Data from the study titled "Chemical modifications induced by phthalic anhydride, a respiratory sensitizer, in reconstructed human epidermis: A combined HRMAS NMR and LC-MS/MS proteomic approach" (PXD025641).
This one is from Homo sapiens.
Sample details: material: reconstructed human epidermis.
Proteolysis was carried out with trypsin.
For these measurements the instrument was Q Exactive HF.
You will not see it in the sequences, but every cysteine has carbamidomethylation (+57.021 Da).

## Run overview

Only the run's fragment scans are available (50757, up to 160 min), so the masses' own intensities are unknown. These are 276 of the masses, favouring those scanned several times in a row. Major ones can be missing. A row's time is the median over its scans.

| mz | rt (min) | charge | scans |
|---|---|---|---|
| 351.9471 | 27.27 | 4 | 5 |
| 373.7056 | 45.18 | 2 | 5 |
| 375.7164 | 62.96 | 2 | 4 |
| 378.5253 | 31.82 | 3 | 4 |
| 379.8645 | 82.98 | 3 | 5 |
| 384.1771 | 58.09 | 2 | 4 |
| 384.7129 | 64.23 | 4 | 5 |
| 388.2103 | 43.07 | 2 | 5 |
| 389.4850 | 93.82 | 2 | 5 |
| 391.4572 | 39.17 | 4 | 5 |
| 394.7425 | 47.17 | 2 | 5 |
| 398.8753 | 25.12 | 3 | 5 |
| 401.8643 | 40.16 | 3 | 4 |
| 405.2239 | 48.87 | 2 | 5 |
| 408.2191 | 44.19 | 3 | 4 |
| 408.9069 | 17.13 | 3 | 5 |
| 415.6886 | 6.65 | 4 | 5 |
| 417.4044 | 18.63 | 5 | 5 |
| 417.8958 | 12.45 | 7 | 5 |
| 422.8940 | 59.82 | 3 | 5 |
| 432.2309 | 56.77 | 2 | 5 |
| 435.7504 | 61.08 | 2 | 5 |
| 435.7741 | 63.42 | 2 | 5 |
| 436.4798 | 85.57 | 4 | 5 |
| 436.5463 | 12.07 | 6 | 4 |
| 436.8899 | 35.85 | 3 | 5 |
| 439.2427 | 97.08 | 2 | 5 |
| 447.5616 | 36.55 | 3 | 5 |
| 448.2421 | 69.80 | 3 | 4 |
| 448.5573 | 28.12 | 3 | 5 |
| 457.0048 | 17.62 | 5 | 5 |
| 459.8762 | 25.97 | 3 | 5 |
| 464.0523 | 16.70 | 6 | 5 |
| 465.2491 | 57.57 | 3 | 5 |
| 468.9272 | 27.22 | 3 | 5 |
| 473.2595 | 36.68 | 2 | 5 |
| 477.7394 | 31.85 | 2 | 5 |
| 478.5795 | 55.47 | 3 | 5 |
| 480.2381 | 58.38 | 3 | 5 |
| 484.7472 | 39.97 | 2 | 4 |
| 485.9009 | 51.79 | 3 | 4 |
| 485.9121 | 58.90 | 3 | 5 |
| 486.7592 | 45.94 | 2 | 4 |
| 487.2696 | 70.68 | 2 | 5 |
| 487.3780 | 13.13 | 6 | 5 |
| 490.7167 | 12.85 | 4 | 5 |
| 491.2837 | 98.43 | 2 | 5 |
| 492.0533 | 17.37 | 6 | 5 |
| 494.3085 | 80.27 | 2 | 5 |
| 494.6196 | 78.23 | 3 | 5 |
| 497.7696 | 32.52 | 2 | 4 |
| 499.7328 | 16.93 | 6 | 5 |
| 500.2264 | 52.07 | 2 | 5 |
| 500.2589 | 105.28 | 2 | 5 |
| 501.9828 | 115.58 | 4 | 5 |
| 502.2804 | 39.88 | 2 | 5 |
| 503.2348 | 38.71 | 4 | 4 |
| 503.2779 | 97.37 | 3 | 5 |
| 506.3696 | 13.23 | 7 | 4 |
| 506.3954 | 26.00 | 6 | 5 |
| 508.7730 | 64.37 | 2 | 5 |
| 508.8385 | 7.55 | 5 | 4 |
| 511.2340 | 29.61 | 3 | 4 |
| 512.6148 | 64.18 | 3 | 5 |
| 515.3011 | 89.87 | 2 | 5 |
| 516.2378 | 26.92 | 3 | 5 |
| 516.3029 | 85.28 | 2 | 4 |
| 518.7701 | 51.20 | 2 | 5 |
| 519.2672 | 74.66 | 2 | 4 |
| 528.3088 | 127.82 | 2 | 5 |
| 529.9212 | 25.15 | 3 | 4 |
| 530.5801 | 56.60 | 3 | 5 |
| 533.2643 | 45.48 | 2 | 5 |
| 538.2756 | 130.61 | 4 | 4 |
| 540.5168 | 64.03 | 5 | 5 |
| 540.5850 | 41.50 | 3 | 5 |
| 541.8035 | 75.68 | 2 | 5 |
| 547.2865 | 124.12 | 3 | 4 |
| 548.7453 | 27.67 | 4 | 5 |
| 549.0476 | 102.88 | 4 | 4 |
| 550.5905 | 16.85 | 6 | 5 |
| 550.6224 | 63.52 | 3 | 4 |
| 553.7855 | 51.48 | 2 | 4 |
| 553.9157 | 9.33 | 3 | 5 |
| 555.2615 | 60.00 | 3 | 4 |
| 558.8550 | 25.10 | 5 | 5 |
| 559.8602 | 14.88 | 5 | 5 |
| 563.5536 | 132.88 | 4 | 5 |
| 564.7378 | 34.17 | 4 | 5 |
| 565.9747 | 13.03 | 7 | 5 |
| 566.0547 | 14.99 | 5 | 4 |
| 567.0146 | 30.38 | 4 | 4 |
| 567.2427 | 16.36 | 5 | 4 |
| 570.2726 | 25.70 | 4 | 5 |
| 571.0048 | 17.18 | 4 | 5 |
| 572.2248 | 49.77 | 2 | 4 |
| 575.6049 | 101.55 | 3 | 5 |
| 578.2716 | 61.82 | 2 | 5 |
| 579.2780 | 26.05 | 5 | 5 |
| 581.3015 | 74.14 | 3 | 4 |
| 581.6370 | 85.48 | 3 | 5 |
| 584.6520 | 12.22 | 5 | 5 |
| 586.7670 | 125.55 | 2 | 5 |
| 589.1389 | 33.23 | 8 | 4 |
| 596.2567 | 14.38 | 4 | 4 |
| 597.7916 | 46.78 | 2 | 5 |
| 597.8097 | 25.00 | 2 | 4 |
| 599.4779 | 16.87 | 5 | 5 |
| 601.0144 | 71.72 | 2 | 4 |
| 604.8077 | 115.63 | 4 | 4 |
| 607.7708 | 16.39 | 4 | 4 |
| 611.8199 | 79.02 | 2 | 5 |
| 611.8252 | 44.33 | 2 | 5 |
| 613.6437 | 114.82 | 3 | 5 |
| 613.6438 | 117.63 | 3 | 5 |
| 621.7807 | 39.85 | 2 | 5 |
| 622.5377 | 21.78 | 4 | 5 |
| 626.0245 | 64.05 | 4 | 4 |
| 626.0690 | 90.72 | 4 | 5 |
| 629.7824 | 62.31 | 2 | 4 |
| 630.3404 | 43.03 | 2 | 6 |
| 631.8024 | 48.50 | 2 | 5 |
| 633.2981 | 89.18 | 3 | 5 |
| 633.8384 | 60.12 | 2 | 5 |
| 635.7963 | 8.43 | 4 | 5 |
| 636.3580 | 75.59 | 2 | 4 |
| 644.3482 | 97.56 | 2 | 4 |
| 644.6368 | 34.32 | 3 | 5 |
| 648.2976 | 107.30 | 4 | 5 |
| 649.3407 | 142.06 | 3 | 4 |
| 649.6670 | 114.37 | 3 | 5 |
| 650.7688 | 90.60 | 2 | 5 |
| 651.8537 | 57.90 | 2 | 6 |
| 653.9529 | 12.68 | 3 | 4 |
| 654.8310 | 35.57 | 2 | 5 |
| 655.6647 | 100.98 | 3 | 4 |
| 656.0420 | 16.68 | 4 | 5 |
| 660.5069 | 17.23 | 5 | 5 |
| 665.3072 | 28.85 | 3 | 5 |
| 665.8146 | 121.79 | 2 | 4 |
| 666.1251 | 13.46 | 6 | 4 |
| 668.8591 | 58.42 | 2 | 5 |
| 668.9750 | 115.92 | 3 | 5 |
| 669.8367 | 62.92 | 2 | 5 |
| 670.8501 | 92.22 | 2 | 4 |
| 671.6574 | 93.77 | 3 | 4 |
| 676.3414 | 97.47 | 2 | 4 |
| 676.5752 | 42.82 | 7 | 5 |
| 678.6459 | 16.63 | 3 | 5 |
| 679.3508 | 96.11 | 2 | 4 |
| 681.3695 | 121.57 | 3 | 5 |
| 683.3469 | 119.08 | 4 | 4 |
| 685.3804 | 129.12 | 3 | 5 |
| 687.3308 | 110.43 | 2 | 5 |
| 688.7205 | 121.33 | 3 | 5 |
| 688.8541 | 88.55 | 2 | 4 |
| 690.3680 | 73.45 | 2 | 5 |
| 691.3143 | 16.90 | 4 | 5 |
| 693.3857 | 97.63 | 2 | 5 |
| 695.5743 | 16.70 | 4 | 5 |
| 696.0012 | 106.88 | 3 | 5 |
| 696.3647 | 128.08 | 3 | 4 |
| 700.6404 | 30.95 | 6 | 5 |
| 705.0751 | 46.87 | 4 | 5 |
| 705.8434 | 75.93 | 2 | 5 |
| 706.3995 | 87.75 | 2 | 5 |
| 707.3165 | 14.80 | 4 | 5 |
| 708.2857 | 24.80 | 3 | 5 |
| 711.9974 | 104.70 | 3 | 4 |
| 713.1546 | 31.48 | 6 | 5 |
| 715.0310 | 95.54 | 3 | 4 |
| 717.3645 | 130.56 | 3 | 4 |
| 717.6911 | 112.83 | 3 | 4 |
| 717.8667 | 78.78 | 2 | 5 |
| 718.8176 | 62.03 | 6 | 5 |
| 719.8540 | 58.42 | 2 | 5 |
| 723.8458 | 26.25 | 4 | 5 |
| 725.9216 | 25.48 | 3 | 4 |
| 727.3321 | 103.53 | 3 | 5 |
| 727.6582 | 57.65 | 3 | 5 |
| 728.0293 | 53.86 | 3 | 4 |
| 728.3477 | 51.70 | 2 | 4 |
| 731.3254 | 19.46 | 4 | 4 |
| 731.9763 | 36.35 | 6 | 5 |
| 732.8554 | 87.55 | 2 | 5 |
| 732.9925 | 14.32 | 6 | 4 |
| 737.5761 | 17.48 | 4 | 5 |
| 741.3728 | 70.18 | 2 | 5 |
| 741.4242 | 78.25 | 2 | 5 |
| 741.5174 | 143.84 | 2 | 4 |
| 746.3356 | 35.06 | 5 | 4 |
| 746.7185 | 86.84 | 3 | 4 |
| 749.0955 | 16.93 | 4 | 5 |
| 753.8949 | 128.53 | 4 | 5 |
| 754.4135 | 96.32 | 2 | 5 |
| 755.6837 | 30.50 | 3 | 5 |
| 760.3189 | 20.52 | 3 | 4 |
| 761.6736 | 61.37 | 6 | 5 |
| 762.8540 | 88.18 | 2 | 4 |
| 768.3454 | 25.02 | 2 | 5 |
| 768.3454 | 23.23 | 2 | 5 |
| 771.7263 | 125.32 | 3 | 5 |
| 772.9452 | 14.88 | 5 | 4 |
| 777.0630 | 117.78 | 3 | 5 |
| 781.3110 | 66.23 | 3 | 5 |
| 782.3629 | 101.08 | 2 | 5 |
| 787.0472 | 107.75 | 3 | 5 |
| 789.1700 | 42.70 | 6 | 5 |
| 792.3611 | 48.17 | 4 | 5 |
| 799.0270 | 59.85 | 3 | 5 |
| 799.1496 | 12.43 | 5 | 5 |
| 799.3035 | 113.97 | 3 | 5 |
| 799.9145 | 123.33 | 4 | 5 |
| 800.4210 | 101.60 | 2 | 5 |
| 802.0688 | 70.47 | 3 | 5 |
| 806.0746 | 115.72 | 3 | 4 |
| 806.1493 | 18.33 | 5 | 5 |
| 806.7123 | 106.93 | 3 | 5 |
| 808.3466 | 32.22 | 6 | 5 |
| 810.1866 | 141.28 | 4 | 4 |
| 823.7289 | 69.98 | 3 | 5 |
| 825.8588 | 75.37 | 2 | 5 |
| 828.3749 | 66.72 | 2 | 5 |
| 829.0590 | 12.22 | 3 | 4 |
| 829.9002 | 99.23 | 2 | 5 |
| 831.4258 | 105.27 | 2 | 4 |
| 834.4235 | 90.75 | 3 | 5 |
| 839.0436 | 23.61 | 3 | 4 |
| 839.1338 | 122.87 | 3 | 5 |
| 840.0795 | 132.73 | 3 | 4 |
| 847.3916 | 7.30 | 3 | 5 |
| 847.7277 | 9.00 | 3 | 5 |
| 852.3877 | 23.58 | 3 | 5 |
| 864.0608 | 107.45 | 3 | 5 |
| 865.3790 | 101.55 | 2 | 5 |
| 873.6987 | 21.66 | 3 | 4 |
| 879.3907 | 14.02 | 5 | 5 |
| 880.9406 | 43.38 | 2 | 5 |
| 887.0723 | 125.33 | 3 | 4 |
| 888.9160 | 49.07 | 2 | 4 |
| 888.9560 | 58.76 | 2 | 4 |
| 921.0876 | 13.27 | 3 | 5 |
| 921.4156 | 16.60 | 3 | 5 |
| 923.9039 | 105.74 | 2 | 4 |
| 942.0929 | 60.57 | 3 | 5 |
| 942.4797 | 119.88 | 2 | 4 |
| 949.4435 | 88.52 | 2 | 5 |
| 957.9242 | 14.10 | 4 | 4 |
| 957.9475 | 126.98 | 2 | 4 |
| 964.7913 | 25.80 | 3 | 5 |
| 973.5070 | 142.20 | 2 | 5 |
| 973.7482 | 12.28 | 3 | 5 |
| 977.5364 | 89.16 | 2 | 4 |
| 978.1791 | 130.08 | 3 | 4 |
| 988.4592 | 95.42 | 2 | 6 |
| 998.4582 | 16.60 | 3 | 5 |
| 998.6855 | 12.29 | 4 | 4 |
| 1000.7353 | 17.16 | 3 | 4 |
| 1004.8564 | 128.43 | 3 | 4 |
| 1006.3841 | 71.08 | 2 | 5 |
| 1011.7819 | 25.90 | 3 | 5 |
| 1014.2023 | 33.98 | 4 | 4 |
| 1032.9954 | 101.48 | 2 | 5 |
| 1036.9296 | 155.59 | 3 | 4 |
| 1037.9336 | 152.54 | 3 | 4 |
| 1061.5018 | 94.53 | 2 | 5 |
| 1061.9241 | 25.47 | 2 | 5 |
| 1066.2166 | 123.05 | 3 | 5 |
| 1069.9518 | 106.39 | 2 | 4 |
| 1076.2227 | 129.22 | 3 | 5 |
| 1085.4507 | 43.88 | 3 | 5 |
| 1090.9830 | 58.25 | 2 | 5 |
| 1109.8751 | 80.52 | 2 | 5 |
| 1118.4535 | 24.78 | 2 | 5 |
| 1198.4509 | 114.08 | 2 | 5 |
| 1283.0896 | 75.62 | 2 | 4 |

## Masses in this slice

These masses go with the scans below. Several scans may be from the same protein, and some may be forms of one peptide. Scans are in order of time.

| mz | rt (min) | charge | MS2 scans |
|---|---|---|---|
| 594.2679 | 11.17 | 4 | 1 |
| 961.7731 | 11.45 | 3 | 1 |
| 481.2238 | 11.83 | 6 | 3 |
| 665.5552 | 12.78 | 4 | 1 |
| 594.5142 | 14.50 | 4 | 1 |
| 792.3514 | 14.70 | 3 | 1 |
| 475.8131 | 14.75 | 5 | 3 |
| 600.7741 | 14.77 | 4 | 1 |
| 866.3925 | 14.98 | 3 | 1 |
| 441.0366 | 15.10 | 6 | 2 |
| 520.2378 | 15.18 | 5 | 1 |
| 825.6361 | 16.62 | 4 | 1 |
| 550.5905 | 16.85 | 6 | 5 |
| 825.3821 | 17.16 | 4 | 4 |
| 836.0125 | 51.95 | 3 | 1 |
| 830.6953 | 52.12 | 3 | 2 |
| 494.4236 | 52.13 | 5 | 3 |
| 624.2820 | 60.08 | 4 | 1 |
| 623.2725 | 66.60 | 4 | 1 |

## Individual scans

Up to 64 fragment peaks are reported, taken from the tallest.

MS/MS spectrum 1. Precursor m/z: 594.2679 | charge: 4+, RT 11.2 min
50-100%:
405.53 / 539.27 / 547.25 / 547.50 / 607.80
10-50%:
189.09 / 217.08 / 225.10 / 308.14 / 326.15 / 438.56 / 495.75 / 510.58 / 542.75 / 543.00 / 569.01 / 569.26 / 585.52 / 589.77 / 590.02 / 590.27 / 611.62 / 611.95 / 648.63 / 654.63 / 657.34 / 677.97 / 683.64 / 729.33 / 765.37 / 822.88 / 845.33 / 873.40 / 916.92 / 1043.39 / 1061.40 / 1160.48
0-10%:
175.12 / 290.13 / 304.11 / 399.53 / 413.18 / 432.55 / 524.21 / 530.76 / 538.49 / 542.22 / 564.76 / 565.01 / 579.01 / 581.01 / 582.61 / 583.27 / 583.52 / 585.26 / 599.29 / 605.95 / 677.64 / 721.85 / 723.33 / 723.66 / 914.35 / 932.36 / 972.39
Candidate: TSHSESTDSEVHSGGSHRPHSR
Reliability: 99%
From: Filaggrin-2 (FLG2, Q5D862)
Assignments:
mz,ion
175.12,y1
189.09,b2
217.08,int(SE)
225.10,int(SH)
304.11,int(SES)
308.14,b3-H2O
326.15,b3
405.53,y11+++
413.18,b4
438.56,y12+++
495.75,y9++
510.58,y14+++
524.21,b5-H2O
530.76,y10-NH3++
539.27,y10++
542.22,b5
547.25,y20++++
547.50,y20++++ iso1
569.01,y21++++
569.26,y21++++ iso1
582.61,y16+++
589.77,parent-H2O++++
590.02,parent-NH3++++
590.27,parent-NH3++++ iso1
607.80,y11++
611.62,y17+++
611.95,y17+++ iso1
654.63,y18+++
657.34,y12++
683.64,y19+++
721.85,y13++
729.33,y20+++
765.37,y14++
822.88,y15++
845.33,b8
873.40,y16++
914.35,b9-H2O
916.92,y17++
932.36,b9
1043.39,b10-H2O
1061.40,b10
1160.48,b11

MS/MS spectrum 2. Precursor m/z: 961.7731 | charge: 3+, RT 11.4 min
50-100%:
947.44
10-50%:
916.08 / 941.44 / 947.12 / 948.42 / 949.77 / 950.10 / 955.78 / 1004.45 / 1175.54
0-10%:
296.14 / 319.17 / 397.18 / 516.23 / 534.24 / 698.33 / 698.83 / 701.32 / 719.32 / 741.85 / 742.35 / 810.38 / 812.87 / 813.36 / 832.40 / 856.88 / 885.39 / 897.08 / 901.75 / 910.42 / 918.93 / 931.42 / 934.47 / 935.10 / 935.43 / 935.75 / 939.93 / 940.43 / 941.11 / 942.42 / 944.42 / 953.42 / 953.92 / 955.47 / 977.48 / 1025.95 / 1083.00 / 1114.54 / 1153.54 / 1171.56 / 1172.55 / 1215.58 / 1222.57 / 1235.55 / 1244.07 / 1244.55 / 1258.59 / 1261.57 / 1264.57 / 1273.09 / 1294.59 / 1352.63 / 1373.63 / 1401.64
Candidate: HGTTHGQIGDTTGHSHSGHGQSTQ[Deamidated]RGSR via the M+1 peak
Reliability: 45%
Close rivals: HGTTHGQIGDTTGHSHSGHGQ[Deamidated]STQRGSR via the M+1 peak 45%
From: Filaggrin-2 (FLG2, Q5D862)
Assignments for the leading candidate:
mz,ion
296.14,b3
319.17,y3
397.18,b4
516.23,b5-H2O
534.24,b5
698.33,y13++
698.83,y13++ iso1
701.32,b7-H2O
719.32,b7
741.85,y14++
742.35,y14++ iso1
810.38,y15++
812.87,b16++
832.40,b8
931.42,y18-NH3++
939.93,y18++
940.43,y18++ iso1
944.42,b19-H2O++
953.42,b19++
953.92,b19++ iso1
955.78,parent-NH3+++
977.48,y9
1004.45,b10
1025.95,y20++
1114.54,y10
1153.54,y11-H2O
1171.56,y11
1258.59,y12

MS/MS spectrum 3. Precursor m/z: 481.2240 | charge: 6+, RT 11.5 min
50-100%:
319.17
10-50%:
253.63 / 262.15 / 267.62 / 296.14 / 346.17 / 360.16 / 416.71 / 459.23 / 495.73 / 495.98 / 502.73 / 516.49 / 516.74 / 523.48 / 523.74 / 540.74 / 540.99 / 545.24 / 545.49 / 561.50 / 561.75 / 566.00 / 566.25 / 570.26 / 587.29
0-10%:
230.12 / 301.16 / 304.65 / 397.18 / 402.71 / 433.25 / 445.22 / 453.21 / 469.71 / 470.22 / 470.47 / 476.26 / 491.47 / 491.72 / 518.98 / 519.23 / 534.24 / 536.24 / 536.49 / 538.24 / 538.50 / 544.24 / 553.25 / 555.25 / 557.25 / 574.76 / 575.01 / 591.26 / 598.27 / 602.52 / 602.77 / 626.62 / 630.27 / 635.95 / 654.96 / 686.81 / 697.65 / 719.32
Candidate: HGTTHGQIGDTTGHSHSGHGQSTQRGSR via the M+1 peak
Reliability: 40%
Close rivals: HGTTHGQIGDTTGHSHSGHGQSTQ[Deamidated]RGSR 35%; HGTTHGQIGDTTGHSHSGHGQ[Deamidated]STQRGSR 25%
A deamidated peptide is hard to tell from a heavier isotope of the unmodified one.
From: Filaggrin-2 (FLG2, Q5D862)
Assignments for the leading candidate:
mz,ion
262.15,y2
267.62,b5++
296.14,b3
301.16,y3-H2O
319.17,y3
360.16,b7++
397.18,b4
416.71,b8++
445.22,b9++
502.73,b10++
534.24,b5
553.25,b11++
591.26,b6
635.95,b19+++
654.96,b20+++
697.65,b21+++
719.32,b7

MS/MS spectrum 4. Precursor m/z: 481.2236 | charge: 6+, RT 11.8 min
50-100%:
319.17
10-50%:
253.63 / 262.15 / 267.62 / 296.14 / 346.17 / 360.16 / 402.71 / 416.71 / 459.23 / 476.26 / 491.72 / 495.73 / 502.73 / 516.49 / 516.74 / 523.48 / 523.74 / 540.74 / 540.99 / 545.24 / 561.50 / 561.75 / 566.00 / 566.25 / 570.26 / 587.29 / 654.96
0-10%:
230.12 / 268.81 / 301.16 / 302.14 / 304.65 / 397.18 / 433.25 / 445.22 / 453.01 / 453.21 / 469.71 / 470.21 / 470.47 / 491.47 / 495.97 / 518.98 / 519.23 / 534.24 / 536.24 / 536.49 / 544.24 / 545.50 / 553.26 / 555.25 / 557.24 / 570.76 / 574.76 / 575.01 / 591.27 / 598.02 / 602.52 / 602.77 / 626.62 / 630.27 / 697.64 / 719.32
Candidate: HGTTHGQIGDTTGHSHSGHGQSTQ[Deamidated]RGSR
Reliability: 35%
Close rivals: HGTTHGQIGDTTGHSHSGHGQ[Deamidated]STQRGSR 30%; HGTTHGQIGDTTGHSHSGHGQSTQRGSR via the M+1 peak 20%
A deamidated peptide is hard to tell from a heavier isotope of the unmodified one.
From: Filaggrin-2 (FLG2, Q5D862)
Assignments for the leading candidate:
mz,ion
262.15,y2
267.62,b5++
296.14,b3
301.16,y3-H2O
302.14,y3-NH3
319.17,y3
360.16,b7++
397.18,b4
416.71,b8++
445.22,b9++
502.73,b10++
534.24,b5
553.26,b11++
587.29,y5-NH3
591.27,b6
654.96,b20+++
697.64,b21+++
719.32,b7

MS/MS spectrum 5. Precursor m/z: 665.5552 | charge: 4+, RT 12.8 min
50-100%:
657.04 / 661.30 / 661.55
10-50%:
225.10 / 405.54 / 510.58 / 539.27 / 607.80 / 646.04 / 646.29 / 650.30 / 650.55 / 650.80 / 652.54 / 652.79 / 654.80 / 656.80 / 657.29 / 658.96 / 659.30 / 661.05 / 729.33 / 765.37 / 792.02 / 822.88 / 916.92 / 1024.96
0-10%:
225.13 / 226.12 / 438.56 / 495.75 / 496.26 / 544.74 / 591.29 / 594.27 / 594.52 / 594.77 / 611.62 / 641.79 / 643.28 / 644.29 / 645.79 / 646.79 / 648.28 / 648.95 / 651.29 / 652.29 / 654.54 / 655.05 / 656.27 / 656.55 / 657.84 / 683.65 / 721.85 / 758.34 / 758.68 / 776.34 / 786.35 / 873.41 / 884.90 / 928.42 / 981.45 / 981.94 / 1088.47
Against scan 1, this peptide measures about 285.15 Da heavier. Shared peaks include that scan's y14++, y14+++, y15++, y16++, y17++, y17+++, y19+++ and y20+++.
Candidate: QR[Deamidated]TSHSESTDSEVHSGGSHRPHSR
Reliability: 95%
From: Filaggrin-2 (FLG2, Q5D862)
Assignments:
mz,ion
225.10,int(SH)
405.54,y11+++
438.56,y12+++
495.75,y9++
496.26,y4
510.58,y14+++
539.27,y10++
594.27,b5-NH3
607.80,y11++
611.62,y17+++
661.05,parent-H2O++++
661.30,parent-NH3++++
661.55,parent-NH3++++ iso1
683.65,y19+++
721.85,y13++
729.33,y20+++
758.34,y21+++
765.37,y14++
792.02,y22+++
822.88,y15++
873.41,y16++
916.92,y17++
981.45,y18++
981.94,y18++ iso1
1024.96,y19++

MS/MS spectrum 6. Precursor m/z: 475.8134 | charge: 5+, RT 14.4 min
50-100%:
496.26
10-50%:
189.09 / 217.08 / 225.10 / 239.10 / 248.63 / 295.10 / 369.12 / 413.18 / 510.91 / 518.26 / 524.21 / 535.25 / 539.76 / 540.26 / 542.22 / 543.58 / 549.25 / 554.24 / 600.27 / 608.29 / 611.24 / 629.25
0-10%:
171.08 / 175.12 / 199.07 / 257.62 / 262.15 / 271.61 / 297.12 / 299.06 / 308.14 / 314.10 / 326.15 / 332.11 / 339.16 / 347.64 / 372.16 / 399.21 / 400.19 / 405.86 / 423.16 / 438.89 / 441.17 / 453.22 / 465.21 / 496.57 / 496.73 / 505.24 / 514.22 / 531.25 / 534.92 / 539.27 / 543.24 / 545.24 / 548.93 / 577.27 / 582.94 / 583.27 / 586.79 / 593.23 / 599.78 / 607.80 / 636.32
Relative to scan 1, this peptide measures about 0.99 Da heavier. The peaks in common include scan 1's b2, b3, b4, b5 and y1. Moved by the same mass, divided by the ion's charge: that scan's y10++ to 539.76, y11++ to 608.29, y11+++ to 405.86, y12+++ to 438.89, y14+++ to 510.91.
Candidate: TSHSESTDSEVHSGGSHR[Deamidated]PHSR
Reliability: 90%
From: Filaggrin-2 (FLG2, Q5D862)
Assignments:
mz,ion
171.08,b2-H2O
175.12,y1
189.09,b2
199.07,int(SE-H2O)
217.08,int(SE)
225.10,int(SH)
248.63,y4++
262.15,y2
271.61,b5++
308.14,b3-H2O
314.10,int(DSE-H2O)
326.15,b3
332.11,int(DSE)
399.21,y3
405.86,y11+++
413.18,b4
423.16,b8++
438.89,y12+++
441.17,int(SHSE)
496.26,y4
510.91,y14+++
514.22,a5
524.21,b5-H2O
531.25,y10-NH3++
539.76,y10++
542.22,b5
549.25,y15+++
582.94,y16+++
583.27,y16+++ iso1
599.78,y11-NH3++
600.27,y11-NH3++ iso1
608.29,y11++
611.24,b6-H2O
629.25,b6
636.32,y5-NH3

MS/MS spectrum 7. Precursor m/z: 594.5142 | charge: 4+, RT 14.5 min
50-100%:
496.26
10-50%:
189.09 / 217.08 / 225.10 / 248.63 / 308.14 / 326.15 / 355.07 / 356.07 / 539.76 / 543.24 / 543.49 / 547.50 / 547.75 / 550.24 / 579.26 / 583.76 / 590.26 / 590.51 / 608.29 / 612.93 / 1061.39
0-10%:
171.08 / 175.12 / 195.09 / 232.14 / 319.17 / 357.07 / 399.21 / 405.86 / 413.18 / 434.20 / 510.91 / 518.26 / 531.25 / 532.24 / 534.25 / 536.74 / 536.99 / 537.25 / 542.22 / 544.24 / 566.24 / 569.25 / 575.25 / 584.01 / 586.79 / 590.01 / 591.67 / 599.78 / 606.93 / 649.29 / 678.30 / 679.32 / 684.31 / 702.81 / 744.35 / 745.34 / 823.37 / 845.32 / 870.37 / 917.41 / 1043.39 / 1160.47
Same neutral mass as scan 6, at another charge and at about the same time. Shared peaks include scan 6's y1, y3, y4, y4++, y10++, y11++, y11+++ and y14+++.
Candidate: TSHSESTDSEVHSGGSHR[Deamidated]PHSR
Reliability: 90%
From: Filaggrin-2 (FLG2, Q5D862)
Assignments:
mz,ion
171.08,b2-H2O
175.12,y1
189.09,b2
217.08,int(SE)
225.10,int(SH)
248.63,y4++
308.14,b3-H2O
326.15,b3
399.21,y3
405.86,y11+++
413.18,b4
496.26,y4
510.91,y14+++
531.25,y10-NH3++
539.76,y10++
542.22,b5
547.50,y20++++
547.75,y20++++ iso1
569.25,y21++++
590.01,parent-H2O++++
590.26,parent-NH3++++
590.51,parent-NH3++++ iso1
599.78,y11-NH3++
608.29,y11++
823.37,y15++
845.32,b8
917.41,y17++
1043.39,b10-H2O
1061.39,b10
1160.47,b11

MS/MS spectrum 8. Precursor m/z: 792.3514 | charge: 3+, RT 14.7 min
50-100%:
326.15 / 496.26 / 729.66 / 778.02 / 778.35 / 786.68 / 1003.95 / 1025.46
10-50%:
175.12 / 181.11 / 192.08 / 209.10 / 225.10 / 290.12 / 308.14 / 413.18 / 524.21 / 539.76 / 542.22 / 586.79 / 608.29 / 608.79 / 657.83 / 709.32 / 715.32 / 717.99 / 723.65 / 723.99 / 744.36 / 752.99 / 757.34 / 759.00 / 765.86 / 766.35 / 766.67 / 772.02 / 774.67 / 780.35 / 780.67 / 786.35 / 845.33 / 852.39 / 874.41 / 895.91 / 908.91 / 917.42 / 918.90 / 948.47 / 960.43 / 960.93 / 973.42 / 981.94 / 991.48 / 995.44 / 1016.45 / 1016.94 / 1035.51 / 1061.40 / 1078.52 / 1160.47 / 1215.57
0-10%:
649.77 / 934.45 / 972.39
Same neutral mass as scan 6, at another charge and at about the same time. Shared peaks include that scan's b3, b4, b5, y1, y4, y10++ and y11++.
Candidate: TSHSESTDSEVHSGGSHR[Deamidated]PHSR
Reliability: 90%
From: Filaggrin-2 (FLG2, Q5D862)
Assignments:
mz,ion
175.12,y1
225.10,int(SH)
308.14,b3-H2O
326.15,b3
413.18,b4
496.26,y4
524.21,b5-H2O
539.76,y10++
542.22,b5
608.29,y11++
608.79,y11++ iso1
657.83,y12++
729.66,y20+++
757.34,y14-NH3++
765.86,y14++
786.35,parent-H2O+++
786.68,parent-NH3+++
845.33,b8
908.91,y17-NH3++
917.42,y17++
934.45,y8
973.42,y18-NH3++
981.94,y18++
991.48,y9
1016.45,y19-H2O++
1016.94,y19-NH3++
1025.46,y19++
1061.40,b10
1078.52,y10
1160.47,b11
1215.57,y11

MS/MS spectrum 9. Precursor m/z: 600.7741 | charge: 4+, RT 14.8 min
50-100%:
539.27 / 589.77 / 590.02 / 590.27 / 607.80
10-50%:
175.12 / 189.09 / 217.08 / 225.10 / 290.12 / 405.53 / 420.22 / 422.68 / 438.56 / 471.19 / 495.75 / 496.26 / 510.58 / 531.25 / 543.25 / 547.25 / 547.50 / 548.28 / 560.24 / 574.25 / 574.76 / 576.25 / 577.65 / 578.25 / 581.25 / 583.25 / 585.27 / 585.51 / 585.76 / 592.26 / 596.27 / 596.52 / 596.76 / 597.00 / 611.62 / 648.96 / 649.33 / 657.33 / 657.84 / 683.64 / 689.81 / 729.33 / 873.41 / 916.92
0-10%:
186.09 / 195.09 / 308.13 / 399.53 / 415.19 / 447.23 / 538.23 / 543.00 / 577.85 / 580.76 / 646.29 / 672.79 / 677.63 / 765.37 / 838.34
Candidate: [Delta:H(2)C(2)]-TSHSESTDSEVHSGGSHRPHSR
Reliability: 35%
From: Filaggrin-2 (FLG2, Q5D862), if the peptide is right
Assignments:
mz,ion
175.12,y1
405.53,y11+++
438.56,y12+++
495.75,y9++
496.26,y4
510.58,y14+++
539.27,y10++
547.25,y20++++
547.50,y20++++ iso1
596.27,parent-H2O++++
596.52,parent-NH3++++
607.80,y11++
611.62,y17+++
657.33,y12++
683.64,y19+++
729.33,y20+++
765.37,y14++
873.41,y16++
916.92,y17++

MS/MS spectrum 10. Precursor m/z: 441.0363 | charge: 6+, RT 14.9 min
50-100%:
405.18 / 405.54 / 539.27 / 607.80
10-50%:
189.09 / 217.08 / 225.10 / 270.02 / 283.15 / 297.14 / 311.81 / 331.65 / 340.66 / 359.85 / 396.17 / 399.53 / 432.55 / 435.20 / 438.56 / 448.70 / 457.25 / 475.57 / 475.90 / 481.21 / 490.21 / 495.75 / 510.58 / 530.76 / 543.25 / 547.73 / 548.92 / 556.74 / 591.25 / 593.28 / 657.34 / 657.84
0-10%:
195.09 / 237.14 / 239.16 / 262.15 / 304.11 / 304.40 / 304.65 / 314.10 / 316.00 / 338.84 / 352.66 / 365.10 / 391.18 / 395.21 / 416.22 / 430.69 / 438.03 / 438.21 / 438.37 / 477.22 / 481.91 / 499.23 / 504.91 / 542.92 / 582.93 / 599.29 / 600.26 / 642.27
Relative to scan 5, the neutral mass is about 18.02 Da lighter. Shared peaks include that scan's y9++, y10++, y11++, y11+++, y12+++ and y14+++.
Candidate: [Gln->pyro-Glu]-QRTSHSESTDSEVHSGGSHRPHSR
Reliability: 99%
From: Filaggrin-2 (FLG2, Q5D862)
Assignments:
mz,ion
189.09,int(TS)
217.08,int(SE)
225.10,int(SH)
237.14,int(VH)
262.15,y2
297.14,b5++
304.11,int(SES)
331.65,b6-H2O++
340.66,b6++
359.85,y10+++
395.21,y6++
396.17,b7-H2O++
405.18,b7++
405.54,y11+++
438.03,parent-H2O^6
438.56,y12+++
448.70,b8++
490.21,b9-H2O++
495.75,y9++
510.58,y14+++
530.76,y10-NH3++
539.27,y10++
547.73,b10-H2O++
548.92,y15+++
556.74,b10++
591.25,b11-H2O++
593.28,b5
599.29,y11-NH3++
600.26,b11++
607.80,y11++
657.34,y12++
657.84,y12++ iso1

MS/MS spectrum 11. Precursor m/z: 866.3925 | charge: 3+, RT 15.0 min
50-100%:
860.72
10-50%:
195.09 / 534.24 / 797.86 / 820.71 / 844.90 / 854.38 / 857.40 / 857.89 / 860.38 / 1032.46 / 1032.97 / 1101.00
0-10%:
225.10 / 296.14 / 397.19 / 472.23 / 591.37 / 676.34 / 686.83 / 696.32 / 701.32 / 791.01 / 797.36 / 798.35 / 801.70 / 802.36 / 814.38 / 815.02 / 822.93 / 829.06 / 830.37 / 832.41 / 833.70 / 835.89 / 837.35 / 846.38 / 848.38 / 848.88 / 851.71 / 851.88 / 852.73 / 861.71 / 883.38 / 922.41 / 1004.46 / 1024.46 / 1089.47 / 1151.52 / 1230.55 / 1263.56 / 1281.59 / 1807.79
Candidate: HGTTHGQIGDTTGH[Oxidation]SHSGHGQSTQR
Reliability: 15%
Close rivals: HGTTHGQIGDTTGHSH[Oxidation]SGHGQSTQR 10%; HGTTHGQIGDTTGHSHSGH[Oxidation]GQSTQR 10%
The site of the modification is ambiguous.
From: Filaggrin-2 (FLG2, Q5D862), if the peptide is right
Assignments for the leading candidate:
mz,ion
195.09,b2
225.10,int(SH)
296.14,b3
397.19,b4
534.24,b5
676.34,y6
696.32,y13++
701.32,b7-H2O
797.36,y15++
797.86,y15++ iso1
801.70,y23+++
814.38,b8-H2O
820.71,y24+++
832.41,b8
860.38,parent-H2O+++
860.72,parent-NH3+++
883.38,y17++
1004.46,b10
1032.46,y20++
1101.00,y21++
1151.52,y22++
1230.55,y24++
1263.56,b13

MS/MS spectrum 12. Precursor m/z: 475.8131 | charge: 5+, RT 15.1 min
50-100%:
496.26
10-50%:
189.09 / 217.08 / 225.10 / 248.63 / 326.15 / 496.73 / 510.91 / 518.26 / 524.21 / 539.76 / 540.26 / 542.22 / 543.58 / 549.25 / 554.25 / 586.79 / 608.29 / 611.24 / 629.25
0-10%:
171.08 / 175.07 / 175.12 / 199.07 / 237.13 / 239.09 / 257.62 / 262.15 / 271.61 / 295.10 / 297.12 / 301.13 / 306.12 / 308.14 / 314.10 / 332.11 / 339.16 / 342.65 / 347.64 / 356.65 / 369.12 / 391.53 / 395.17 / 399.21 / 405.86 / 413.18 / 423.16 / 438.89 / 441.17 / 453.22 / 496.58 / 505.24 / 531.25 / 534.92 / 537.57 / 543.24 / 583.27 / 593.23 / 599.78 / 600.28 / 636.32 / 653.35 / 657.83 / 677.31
Same neutral mass as scan 7, in a different charge state. Shared peaks include scan 7's y1, y3, y4, y4++, y10++, y11++, y11+++ and y14+++.
Candidate: TSHSESTDSEVHSGGSHR[Deamidated]PHSR
Reliability: 90%
From: Filaggrin-2 (FLG2, Q5D862)
Assignments:
mz,ion
171.08,b2-H2O
175.12,y1
189.09,b2
199.07,int(SE-H2O)
217.08,int(SE)
225.10,int(SH)
237.13,int(VH)
248.63,y4++
262.15,y2
271.61,b5++
306.12,b6-H2O++
308.14,b3-H2O
314.10,int(DSE-H2O)
326.15,b3
332.11,int(DSE)
356.65,b7-H2O++
395.17,b4-H2O
399.21,y3
405.86,y11+++
413.18,b4
423.16,b8++
438.89,y12+++
441.17,int(SHSE)
496.26,y4
510.91,y14+++
524.21,b5-H2O
531.25,y10-NH3++
539.76,y10++
542.22,b5
549.25,y15+++
599.78,y11-NH3++
600.28,y11-NH3++ iso1
608.29,y11++
611.24,b6-H2O
629.25,b6
636.32,y5-NH3
653.35,y5
657.83,y12++

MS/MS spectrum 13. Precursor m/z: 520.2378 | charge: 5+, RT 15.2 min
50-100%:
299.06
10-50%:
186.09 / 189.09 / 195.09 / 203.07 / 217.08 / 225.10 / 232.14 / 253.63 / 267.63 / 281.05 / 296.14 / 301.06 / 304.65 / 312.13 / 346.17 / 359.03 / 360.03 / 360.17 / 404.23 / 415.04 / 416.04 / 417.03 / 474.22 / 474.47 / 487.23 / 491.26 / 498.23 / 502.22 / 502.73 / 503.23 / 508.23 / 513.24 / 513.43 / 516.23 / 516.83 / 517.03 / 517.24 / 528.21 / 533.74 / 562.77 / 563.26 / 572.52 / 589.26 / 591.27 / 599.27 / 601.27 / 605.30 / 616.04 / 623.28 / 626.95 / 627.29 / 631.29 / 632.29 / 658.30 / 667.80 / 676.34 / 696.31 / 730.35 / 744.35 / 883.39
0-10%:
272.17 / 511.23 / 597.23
Candidate: HGTTHGQIGDTTGHSHSGH[Oxidation]GQSTQR
Reliability: 40%
Close rivals: HGTTHGQIGDTTGHSH[Oxidation]SGHGQSTQR 25%
The site of the modification is ambiguous.
From: Filaggrin-2 (FLG2, Q5D862), if the peptide is right
Assignments for the leading candidate:
mz,ion
195.09,b2
267.63,b5++
296.14,b3
312.13,int(SHS)
360.17,b7++
404.23,y3
487.23,y9++
491.26,y4
498.23,y14+++
502.73,b10++
516.23,b5-H2O
516.83,parent-NH3^5
517.03,parent-NH3^5 iso1
517.24,parent-NH3^5 iso2
589.26,y17+++
591.27,b6
599.27,y11++
623.28,b13-H2O++
626.95,y18+++
627.29,y18+++ iso1
632.29,b13++
667.80,y12++
676.34,y6
696.31,y13++
744.35,b15++
883.39,y17++

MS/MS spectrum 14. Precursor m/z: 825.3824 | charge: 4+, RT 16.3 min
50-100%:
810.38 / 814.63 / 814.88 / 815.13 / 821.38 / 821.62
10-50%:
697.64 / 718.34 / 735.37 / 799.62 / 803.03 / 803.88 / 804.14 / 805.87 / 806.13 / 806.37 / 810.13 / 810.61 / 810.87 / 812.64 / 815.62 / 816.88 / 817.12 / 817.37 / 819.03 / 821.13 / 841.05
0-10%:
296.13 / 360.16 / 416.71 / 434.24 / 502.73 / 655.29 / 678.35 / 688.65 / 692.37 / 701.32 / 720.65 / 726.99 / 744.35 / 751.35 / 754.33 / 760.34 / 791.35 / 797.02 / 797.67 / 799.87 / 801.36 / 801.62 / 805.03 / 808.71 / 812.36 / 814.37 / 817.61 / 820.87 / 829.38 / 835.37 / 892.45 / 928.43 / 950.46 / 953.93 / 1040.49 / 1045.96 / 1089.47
Candidate: HGTTHGQIGDTTGHSHSGHGQSTQ[Deamidated]RGSRTTGR via the M+1 peak
Reliability: 40%
Close rivals: HGTTHGQIGDTTGHSHSGHGQSTQRGSRTTGR via the M+2 peak 30%
A deamidated peptide is hard to tell from a heavier isotope of the unmodified one.
From: Filaggrin-2 (FLG2, Q5D862), if the peptide is right
Assignments for the leading candidate:
mz,ion
296.13,b3
360.16,b7++
416.71,b8++
434.24,y4
502.73,b10++
697.64,b21+++
701.32,b7-H2O
1045.96,b21++
1089.47,b22++

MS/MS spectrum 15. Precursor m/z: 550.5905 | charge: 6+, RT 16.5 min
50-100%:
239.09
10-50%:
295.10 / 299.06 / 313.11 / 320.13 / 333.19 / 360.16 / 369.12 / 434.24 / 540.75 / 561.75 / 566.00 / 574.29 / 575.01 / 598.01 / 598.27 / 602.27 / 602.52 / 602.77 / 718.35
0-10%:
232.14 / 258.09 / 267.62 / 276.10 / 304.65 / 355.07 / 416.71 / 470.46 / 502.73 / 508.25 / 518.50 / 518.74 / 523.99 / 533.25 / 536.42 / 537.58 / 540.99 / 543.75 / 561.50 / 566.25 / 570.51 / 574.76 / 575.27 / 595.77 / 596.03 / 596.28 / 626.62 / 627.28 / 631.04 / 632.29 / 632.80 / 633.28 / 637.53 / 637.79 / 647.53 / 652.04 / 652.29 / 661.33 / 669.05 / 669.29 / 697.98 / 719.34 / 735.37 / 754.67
Candidate: HGTTHGQIGDTTGHSHSGHGQSTQ[Deamidated]RGSRTTGR via the M+1 peak
Reliability: 30%
Close rivals: HGTTHGQIGDTTGHSHSGHGQ[Deamidated]STQRGSRTTGR via the M+1 peak 30%; HGTTHGQIGDTTGHSHSGHGQSTQRGSRTTGR via the M+2 peak 25%
A deamidated peptide is hard to tell from a heavier isotope of the unmodified one.
From: Filaggrin-2 (FLG2, Q5D862)
Assignments for the leading candidate:
mz,ion
232.14,y2
267.62,b5++
333.19,y3
360.16,b7++
416.71,b8++
434.24,y4
502.73,b10++
632.29,b13++

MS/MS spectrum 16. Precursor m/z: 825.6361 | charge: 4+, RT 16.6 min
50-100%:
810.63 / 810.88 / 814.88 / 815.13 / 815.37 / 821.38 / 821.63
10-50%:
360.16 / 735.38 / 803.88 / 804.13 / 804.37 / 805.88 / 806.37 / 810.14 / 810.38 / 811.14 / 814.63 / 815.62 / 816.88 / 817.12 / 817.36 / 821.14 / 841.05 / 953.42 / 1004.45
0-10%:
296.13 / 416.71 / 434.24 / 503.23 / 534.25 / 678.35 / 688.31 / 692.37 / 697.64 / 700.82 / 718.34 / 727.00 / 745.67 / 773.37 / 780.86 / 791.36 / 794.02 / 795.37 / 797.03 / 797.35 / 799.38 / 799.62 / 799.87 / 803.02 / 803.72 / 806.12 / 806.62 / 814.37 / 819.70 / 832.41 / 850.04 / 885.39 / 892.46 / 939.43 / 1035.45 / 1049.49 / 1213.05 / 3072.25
Candidate: HGTTHGQIGDTTGHSHSGHGQSTQ[Deamidated]RGSRTTGR via the M+2 peak
Reliability: 35%
Close rivals: HGTTHGQIGDTTGHSHSGHGQ[Deamidated]STQRGSRTTGR via the M+2 peak 35%; HGTTHGQIGDTTGHSHSGHGQSTQRGSRTTGR via the M+3 peak 15%
A deamidated peptide is hard to tell from a heavier isotope of the unmodified one.
From: Filaggrin-2 (FLG2, Q5D862)
Assignments for the leading candidate:
mz,ion
296.13,b3
360.16,b7++
416.71,b8++
434.24,y4
534.25,b5
697.64,b21+++
700.82,b14++
803.72,y23+++
815.37,b8-NH3
832.41,b8
953.42,b19++
1004.45,b10

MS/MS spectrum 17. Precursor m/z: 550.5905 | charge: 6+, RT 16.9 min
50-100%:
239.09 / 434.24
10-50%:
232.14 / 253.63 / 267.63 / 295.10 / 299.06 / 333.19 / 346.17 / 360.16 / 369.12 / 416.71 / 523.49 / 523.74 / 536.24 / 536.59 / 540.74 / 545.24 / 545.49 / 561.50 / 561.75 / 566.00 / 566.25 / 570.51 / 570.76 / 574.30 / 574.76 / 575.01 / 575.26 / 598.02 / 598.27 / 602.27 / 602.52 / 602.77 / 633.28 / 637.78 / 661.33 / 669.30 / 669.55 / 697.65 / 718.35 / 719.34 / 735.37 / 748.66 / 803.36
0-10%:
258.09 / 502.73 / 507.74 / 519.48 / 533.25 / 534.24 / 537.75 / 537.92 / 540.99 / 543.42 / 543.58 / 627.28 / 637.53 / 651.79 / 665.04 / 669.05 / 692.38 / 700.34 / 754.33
Candidate: HGTTHGQIGDTTGHSHSGHGQSTQ[Deamidated]RGSRTTGR via the M+1 peak
Reliability: 30%
Close rivals: HGTTHGQIGDTTGHSHSGHGQ[Deamidated]STQRGSRTTGR via the M+1 peak 30%; HGTTHGQIGDTTGHSHSGHGQSTQRGSRTTGR via the M+2 peak 25%
A deamidated peptide is hard to tell from a heavier isotope of the unmodified one.
From: Filaggrin-2 (FLG2, Q5D862)
Assignments for the leading candidate:
mz,ion
232.14,y2
267.63,b5++
333.19,y3
360.16,b7++
416.71,b8++
434.24,y4
502.73,b10++
534.24,b5
697.65,b21+++

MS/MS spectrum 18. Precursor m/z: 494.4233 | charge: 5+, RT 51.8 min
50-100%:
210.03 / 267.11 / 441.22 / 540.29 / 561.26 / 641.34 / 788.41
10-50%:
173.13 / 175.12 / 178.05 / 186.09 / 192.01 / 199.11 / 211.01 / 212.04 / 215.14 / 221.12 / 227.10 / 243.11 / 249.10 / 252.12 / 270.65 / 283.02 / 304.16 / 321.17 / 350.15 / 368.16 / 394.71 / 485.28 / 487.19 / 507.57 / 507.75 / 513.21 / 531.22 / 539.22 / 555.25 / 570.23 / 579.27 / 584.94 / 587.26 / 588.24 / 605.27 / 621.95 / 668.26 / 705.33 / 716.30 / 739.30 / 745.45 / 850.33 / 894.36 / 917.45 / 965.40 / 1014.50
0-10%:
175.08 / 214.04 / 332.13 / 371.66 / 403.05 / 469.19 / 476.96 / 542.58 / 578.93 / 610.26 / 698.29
Candidate: EHTYGQAGSQHEEPEFTVHER
Reliability: 99%
From: Filaggrin-2 (FLG2, Q5D862)
Assignments:
mz,ion
175.12,y1
186.09,int(GQ)
199.11,int(EP-CO)
221.12,y3++
227.10,int(EP)
249.10,b2-H2O
267.11,b2
270.65,y4++
304.16,y2
321.17,y5++
350.15,b3-H2O
368.16,b3
394.71,y6++
441.22,y3
507.75,y8++
513.21,b4-H2O
531.22,b4
540.29,y4
561.26,y14+++
570.23,b5-H2O
584.94,y15+++
588.24,b5
641.34,y5
698.29,b6-H2O
705.33,y11++
716.30,b6
788.41,y6
917.45,y7
1014.50,y8

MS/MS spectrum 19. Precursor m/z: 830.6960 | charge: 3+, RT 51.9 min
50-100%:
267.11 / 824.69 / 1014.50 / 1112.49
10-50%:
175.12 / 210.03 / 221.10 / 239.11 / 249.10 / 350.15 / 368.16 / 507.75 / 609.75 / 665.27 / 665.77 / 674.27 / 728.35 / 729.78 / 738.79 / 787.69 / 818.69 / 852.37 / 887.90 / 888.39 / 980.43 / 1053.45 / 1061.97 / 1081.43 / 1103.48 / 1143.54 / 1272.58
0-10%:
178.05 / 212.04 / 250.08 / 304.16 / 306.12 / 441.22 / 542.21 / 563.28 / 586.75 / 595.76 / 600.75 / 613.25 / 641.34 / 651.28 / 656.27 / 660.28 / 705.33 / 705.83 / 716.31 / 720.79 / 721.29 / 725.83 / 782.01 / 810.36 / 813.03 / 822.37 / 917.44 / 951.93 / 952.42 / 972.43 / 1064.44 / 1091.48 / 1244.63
Candidate: none found

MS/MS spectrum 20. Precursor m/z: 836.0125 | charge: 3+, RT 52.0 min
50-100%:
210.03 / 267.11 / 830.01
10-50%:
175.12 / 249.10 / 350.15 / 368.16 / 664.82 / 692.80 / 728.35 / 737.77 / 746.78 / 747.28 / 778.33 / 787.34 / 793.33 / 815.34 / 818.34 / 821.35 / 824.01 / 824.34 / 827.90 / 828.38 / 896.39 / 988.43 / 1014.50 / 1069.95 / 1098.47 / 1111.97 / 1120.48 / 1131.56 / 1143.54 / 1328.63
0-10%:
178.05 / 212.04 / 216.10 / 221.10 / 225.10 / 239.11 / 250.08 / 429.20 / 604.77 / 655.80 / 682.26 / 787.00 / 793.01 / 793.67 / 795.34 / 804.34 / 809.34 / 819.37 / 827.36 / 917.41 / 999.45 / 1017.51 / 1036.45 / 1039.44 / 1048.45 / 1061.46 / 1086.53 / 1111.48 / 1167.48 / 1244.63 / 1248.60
Candidate: EHTYGQAGSQHEEPEFTVHER, carrying a calcium ion in place of two protons (+37.947 Da) at an undetermined site
Reliability: 40%
From: Filaggrin-2 (FLG2, Q5D862), if the peptide is right
Assignments:
mz,ion
175.12,y1
216.10,int(AGS)
239.11,a2
249.10,b2-H2O
267.11,b2
350.15,b3-H2O
368.16,b3
682.26,b12++
737.77,b13-H2O++
746.78,b13++
747.28,b13++ iso1
787.34,b7
793.01,y20+++
830.01,parent-H2O+++
988.43,y17++
1014.50,y8
1069.95,y18++
1111.48,y19-H2O++
1111.97,y19-NH3++
1120.48,y19++
1143.54,y9

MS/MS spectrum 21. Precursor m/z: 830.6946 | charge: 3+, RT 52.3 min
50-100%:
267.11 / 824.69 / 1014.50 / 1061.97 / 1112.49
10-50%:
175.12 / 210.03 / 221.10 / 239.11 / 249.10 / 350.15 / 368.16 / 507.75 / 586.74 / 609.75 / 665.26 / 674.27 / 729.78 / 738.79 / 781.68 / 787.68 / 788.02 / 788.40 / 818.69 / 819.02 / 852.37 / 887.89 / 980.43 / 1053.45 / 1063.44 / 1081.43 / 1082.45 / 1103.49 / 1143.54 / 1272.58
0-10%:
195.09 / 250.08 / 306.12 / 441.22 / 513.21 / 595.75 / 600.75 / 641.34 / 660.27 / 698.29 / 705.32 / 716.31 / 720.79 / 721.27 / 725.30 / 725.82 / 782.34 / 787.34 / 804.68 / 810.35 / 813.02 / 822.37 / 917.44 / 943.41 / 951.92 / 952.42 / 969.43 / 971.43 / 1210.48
Candidate: unassigned

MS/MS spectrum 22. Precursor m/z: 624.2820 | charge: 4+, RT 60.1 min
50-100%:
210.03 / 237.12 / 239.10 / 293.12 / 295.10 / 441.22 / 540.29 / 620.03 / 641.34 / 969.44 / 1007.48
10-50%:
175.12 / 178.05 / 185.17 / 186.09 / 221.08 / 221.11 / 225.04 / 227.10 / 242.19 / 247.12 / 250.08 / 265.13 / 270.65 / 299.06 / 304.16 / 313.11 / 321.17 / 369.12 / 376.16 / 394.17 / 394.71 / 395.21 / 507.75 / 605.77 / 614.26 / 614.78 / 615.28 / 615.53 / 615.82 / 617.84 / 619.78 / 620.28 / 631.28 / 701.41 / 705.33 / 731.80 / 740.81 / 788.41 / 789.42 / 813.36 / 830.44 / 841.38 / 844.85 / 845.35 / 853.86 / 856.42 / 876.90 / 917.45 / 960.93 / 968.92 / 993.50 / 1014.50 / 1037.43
Relative to scan 18, this peptide measures about 26.02 Da heavier. The peaks in common include that scan's y5, y5++, y6, y6++, y7, y8, y8++ and y11++. Moved by the same mass: scan 18's b2 to 293.12, b3 to 394.17, b5 to 614.26.
Candidate: [Delta:H(2)C(2)]-EHTYGQAGSQHEEPEFTVHER
Reliability: 90%
From: Filaggrin-2 (FLG2, Q5D862)
Assignments:
mz,ion
175.12,y1
186.09,int(GQ)
221.11,y3++
227.10,int(EP)
265.13,a2
270.65,y4++
293.12,b2
304.16,y2
321.17,y5++
376.16,b3-H2O
394.17,b3
394.71,y6++
441.22,y3
507.75,y8++
540.29,y4
614.26,b5
619.78,parent-H2O++++
620.03,parent-NH3++++
620.28,parent-NH3++++ iso1
641.34,y5
705.33,y11++
731.80,b13-H2O++
740.81,b13++
788.41,y6
813.36,b7
841.38,y14++
844.85,b15-H2O++
845.35,b15-NH3++
853.86,b15++
876.90,y15++
917.45,y7
960.93,y17-NH3++
968.92,b17-H2O++
969.44,y17++
1014.50,y8

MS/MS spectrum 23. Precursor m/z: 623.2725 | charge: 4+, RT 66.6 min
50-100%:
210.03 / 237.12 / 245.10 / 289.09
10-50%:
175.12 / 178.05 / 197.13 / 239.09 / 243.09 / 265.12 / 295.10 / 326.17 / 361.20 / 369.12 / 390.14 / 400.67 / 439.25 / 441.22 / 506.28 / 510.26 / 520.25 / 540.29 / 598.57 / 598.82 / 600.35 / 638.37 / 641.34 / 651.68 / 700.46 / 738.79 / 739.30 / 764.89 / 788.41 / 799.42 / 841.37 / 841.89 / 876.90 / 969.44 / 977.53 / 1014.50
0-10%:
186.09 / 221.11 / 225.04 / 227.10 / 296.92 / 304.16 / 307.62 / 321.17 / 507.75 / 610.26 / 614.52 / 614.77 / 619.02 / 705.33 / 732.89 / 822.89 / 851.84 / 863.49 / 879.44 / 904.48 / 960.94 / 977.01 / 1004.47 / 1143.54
Against scan 18, this peptide measures about 21.98 Da heavier. Recurring here: scan 18's y3++, y4, y5, y5++, y6, y8, y8++ and y11++. Shifted by that mass: that scan's b2 to 289.09, b3 to 390.14.
Candidate: EHTYGQAGSQHEEPEFTVHER with a sodium ion in place of a proton (+21.982 Da); the site is not settled
Reliability: 90%
From: Filaggrin-2 (FLG2, Q5D862)
Assignments:
mz,ion
175.12,y1
221.11,y3++
289.09,b2
304.16,y2
321.17,y5++
390.14,b3
441.22,y3
507.75,y8++
540.29,y4
641.34,y5
705.33,y11++
738.79,b13++
739.30,b13++ iso1
788.41,y6
841.37,y14++
851.84,b15++
876.90,y15++
960.94,y17-NH3++
969.44,y17++
1014.50,y8
1143.54,y9

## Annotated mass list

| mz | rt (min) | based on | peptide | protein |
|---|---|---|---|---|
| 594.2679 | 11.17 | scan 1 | TSHSESTDSEVHSGGSHRPHSR | FLG2 |
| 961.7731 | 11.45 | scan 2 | HGTTHGQIGDTTGHSHSGHGQSTQ[Deamidated]RGSR via the M+1 peak (uncertain) | FLG2 |
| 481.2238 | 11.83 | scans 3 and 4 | HGTTHGQIGDTTGHSHSGHGQSTQRGSR via the M+1 peak (uncertain) | FLG2 |
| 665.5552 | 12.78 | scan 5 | QR[Deamidated]TSHSESTDSEVHSGGSHRPHSR | FLG2 |
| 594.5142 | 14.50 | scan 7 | TSHSESTDSEVHSGGSHR[Deamidated]PHSR | FLG2 |
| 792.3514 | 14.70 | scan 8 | TSHSESTDSEVHSGGSHR[Deamidated]PHSR | FLG2 |
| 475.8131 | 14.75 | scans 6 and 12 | TSHSESTDSEVHSGGSHR[Deamidated]PHSR | FLG2 |
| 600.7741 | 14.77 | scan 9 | [Delta:H(2)C(2)]-TSHSESTDSEVHSGGSHRPHSR (only a guess) | FLG2, if the peptide is right |
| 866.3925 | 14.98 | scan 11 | HGTTHGQIGDTTGH[Oxidation]SHSGHGQSTQR (only a guess) | FLG2, if the peptide is right |
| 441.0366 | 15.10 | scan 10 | [Gln->pyro-Glu]-QRTSHSESTDSEVHSGGSHRPHSR | FLG2 |
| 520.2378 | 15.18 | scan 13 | HGTTHGQIGDTTGHSHSGH[Oxidation]GQSTQR (only a guess) | FLG2, if the peptide is right |
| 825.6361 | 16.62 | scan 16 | HGTTHGQIGDTTGHSHSGHGQSTQ[Deamidated]RGSRTTGR via the M+2 peak (uncertain) | FLG2 |
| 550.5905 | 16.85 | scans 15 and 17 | HGTTHGQIGDTTGHSHSGHGQSTQ[Deamidated]RGSRTTGR via the M+1 peak (uncertain) | FLG2 |
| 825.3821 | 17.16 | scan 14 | HGTTHGQIGDTTGHSHSGHGQSTQ[Deamidated]RGSRTTGR via the M+1 peak (only a guess) | FLG2, if the peptide is right |
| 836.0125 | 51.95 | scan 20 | EHTYGQAGSQHEEPEFTVHER with a calcium ion in place of two protons (+37.947 Da) (unlocalised) (only a guess) | FLG2, if the peptide is right |
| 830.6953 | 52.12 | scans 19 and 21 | unlabelled | - |
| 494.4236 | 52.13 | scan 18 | EHTYGQAGSQHEEPEFTVHER | FLG2 |
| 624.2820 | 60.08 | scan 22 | [Delta:H(2)C(2)]-EHTYGQAGSQHEEPEFTVHER | FLG2 |
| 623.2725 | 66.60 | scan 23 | EHTYGQAGSQHEEPEFTVHER and a sodium ion in place of a proton (+21.982 Da), position not fixed by the fragments | FLG2 |

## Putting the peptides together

- Scans 1, 2, 3, 4, 5, 6, 7, 8, 10, 12, 15, 16, 17, 18, 22 and 23: 5 peptides of Filaggrin-2 (FLG2, Q5D862). These scans cover residues 1572-1648 of its 2391 residues. Scans 9, 11, 13, 14 and 20 may belong here too.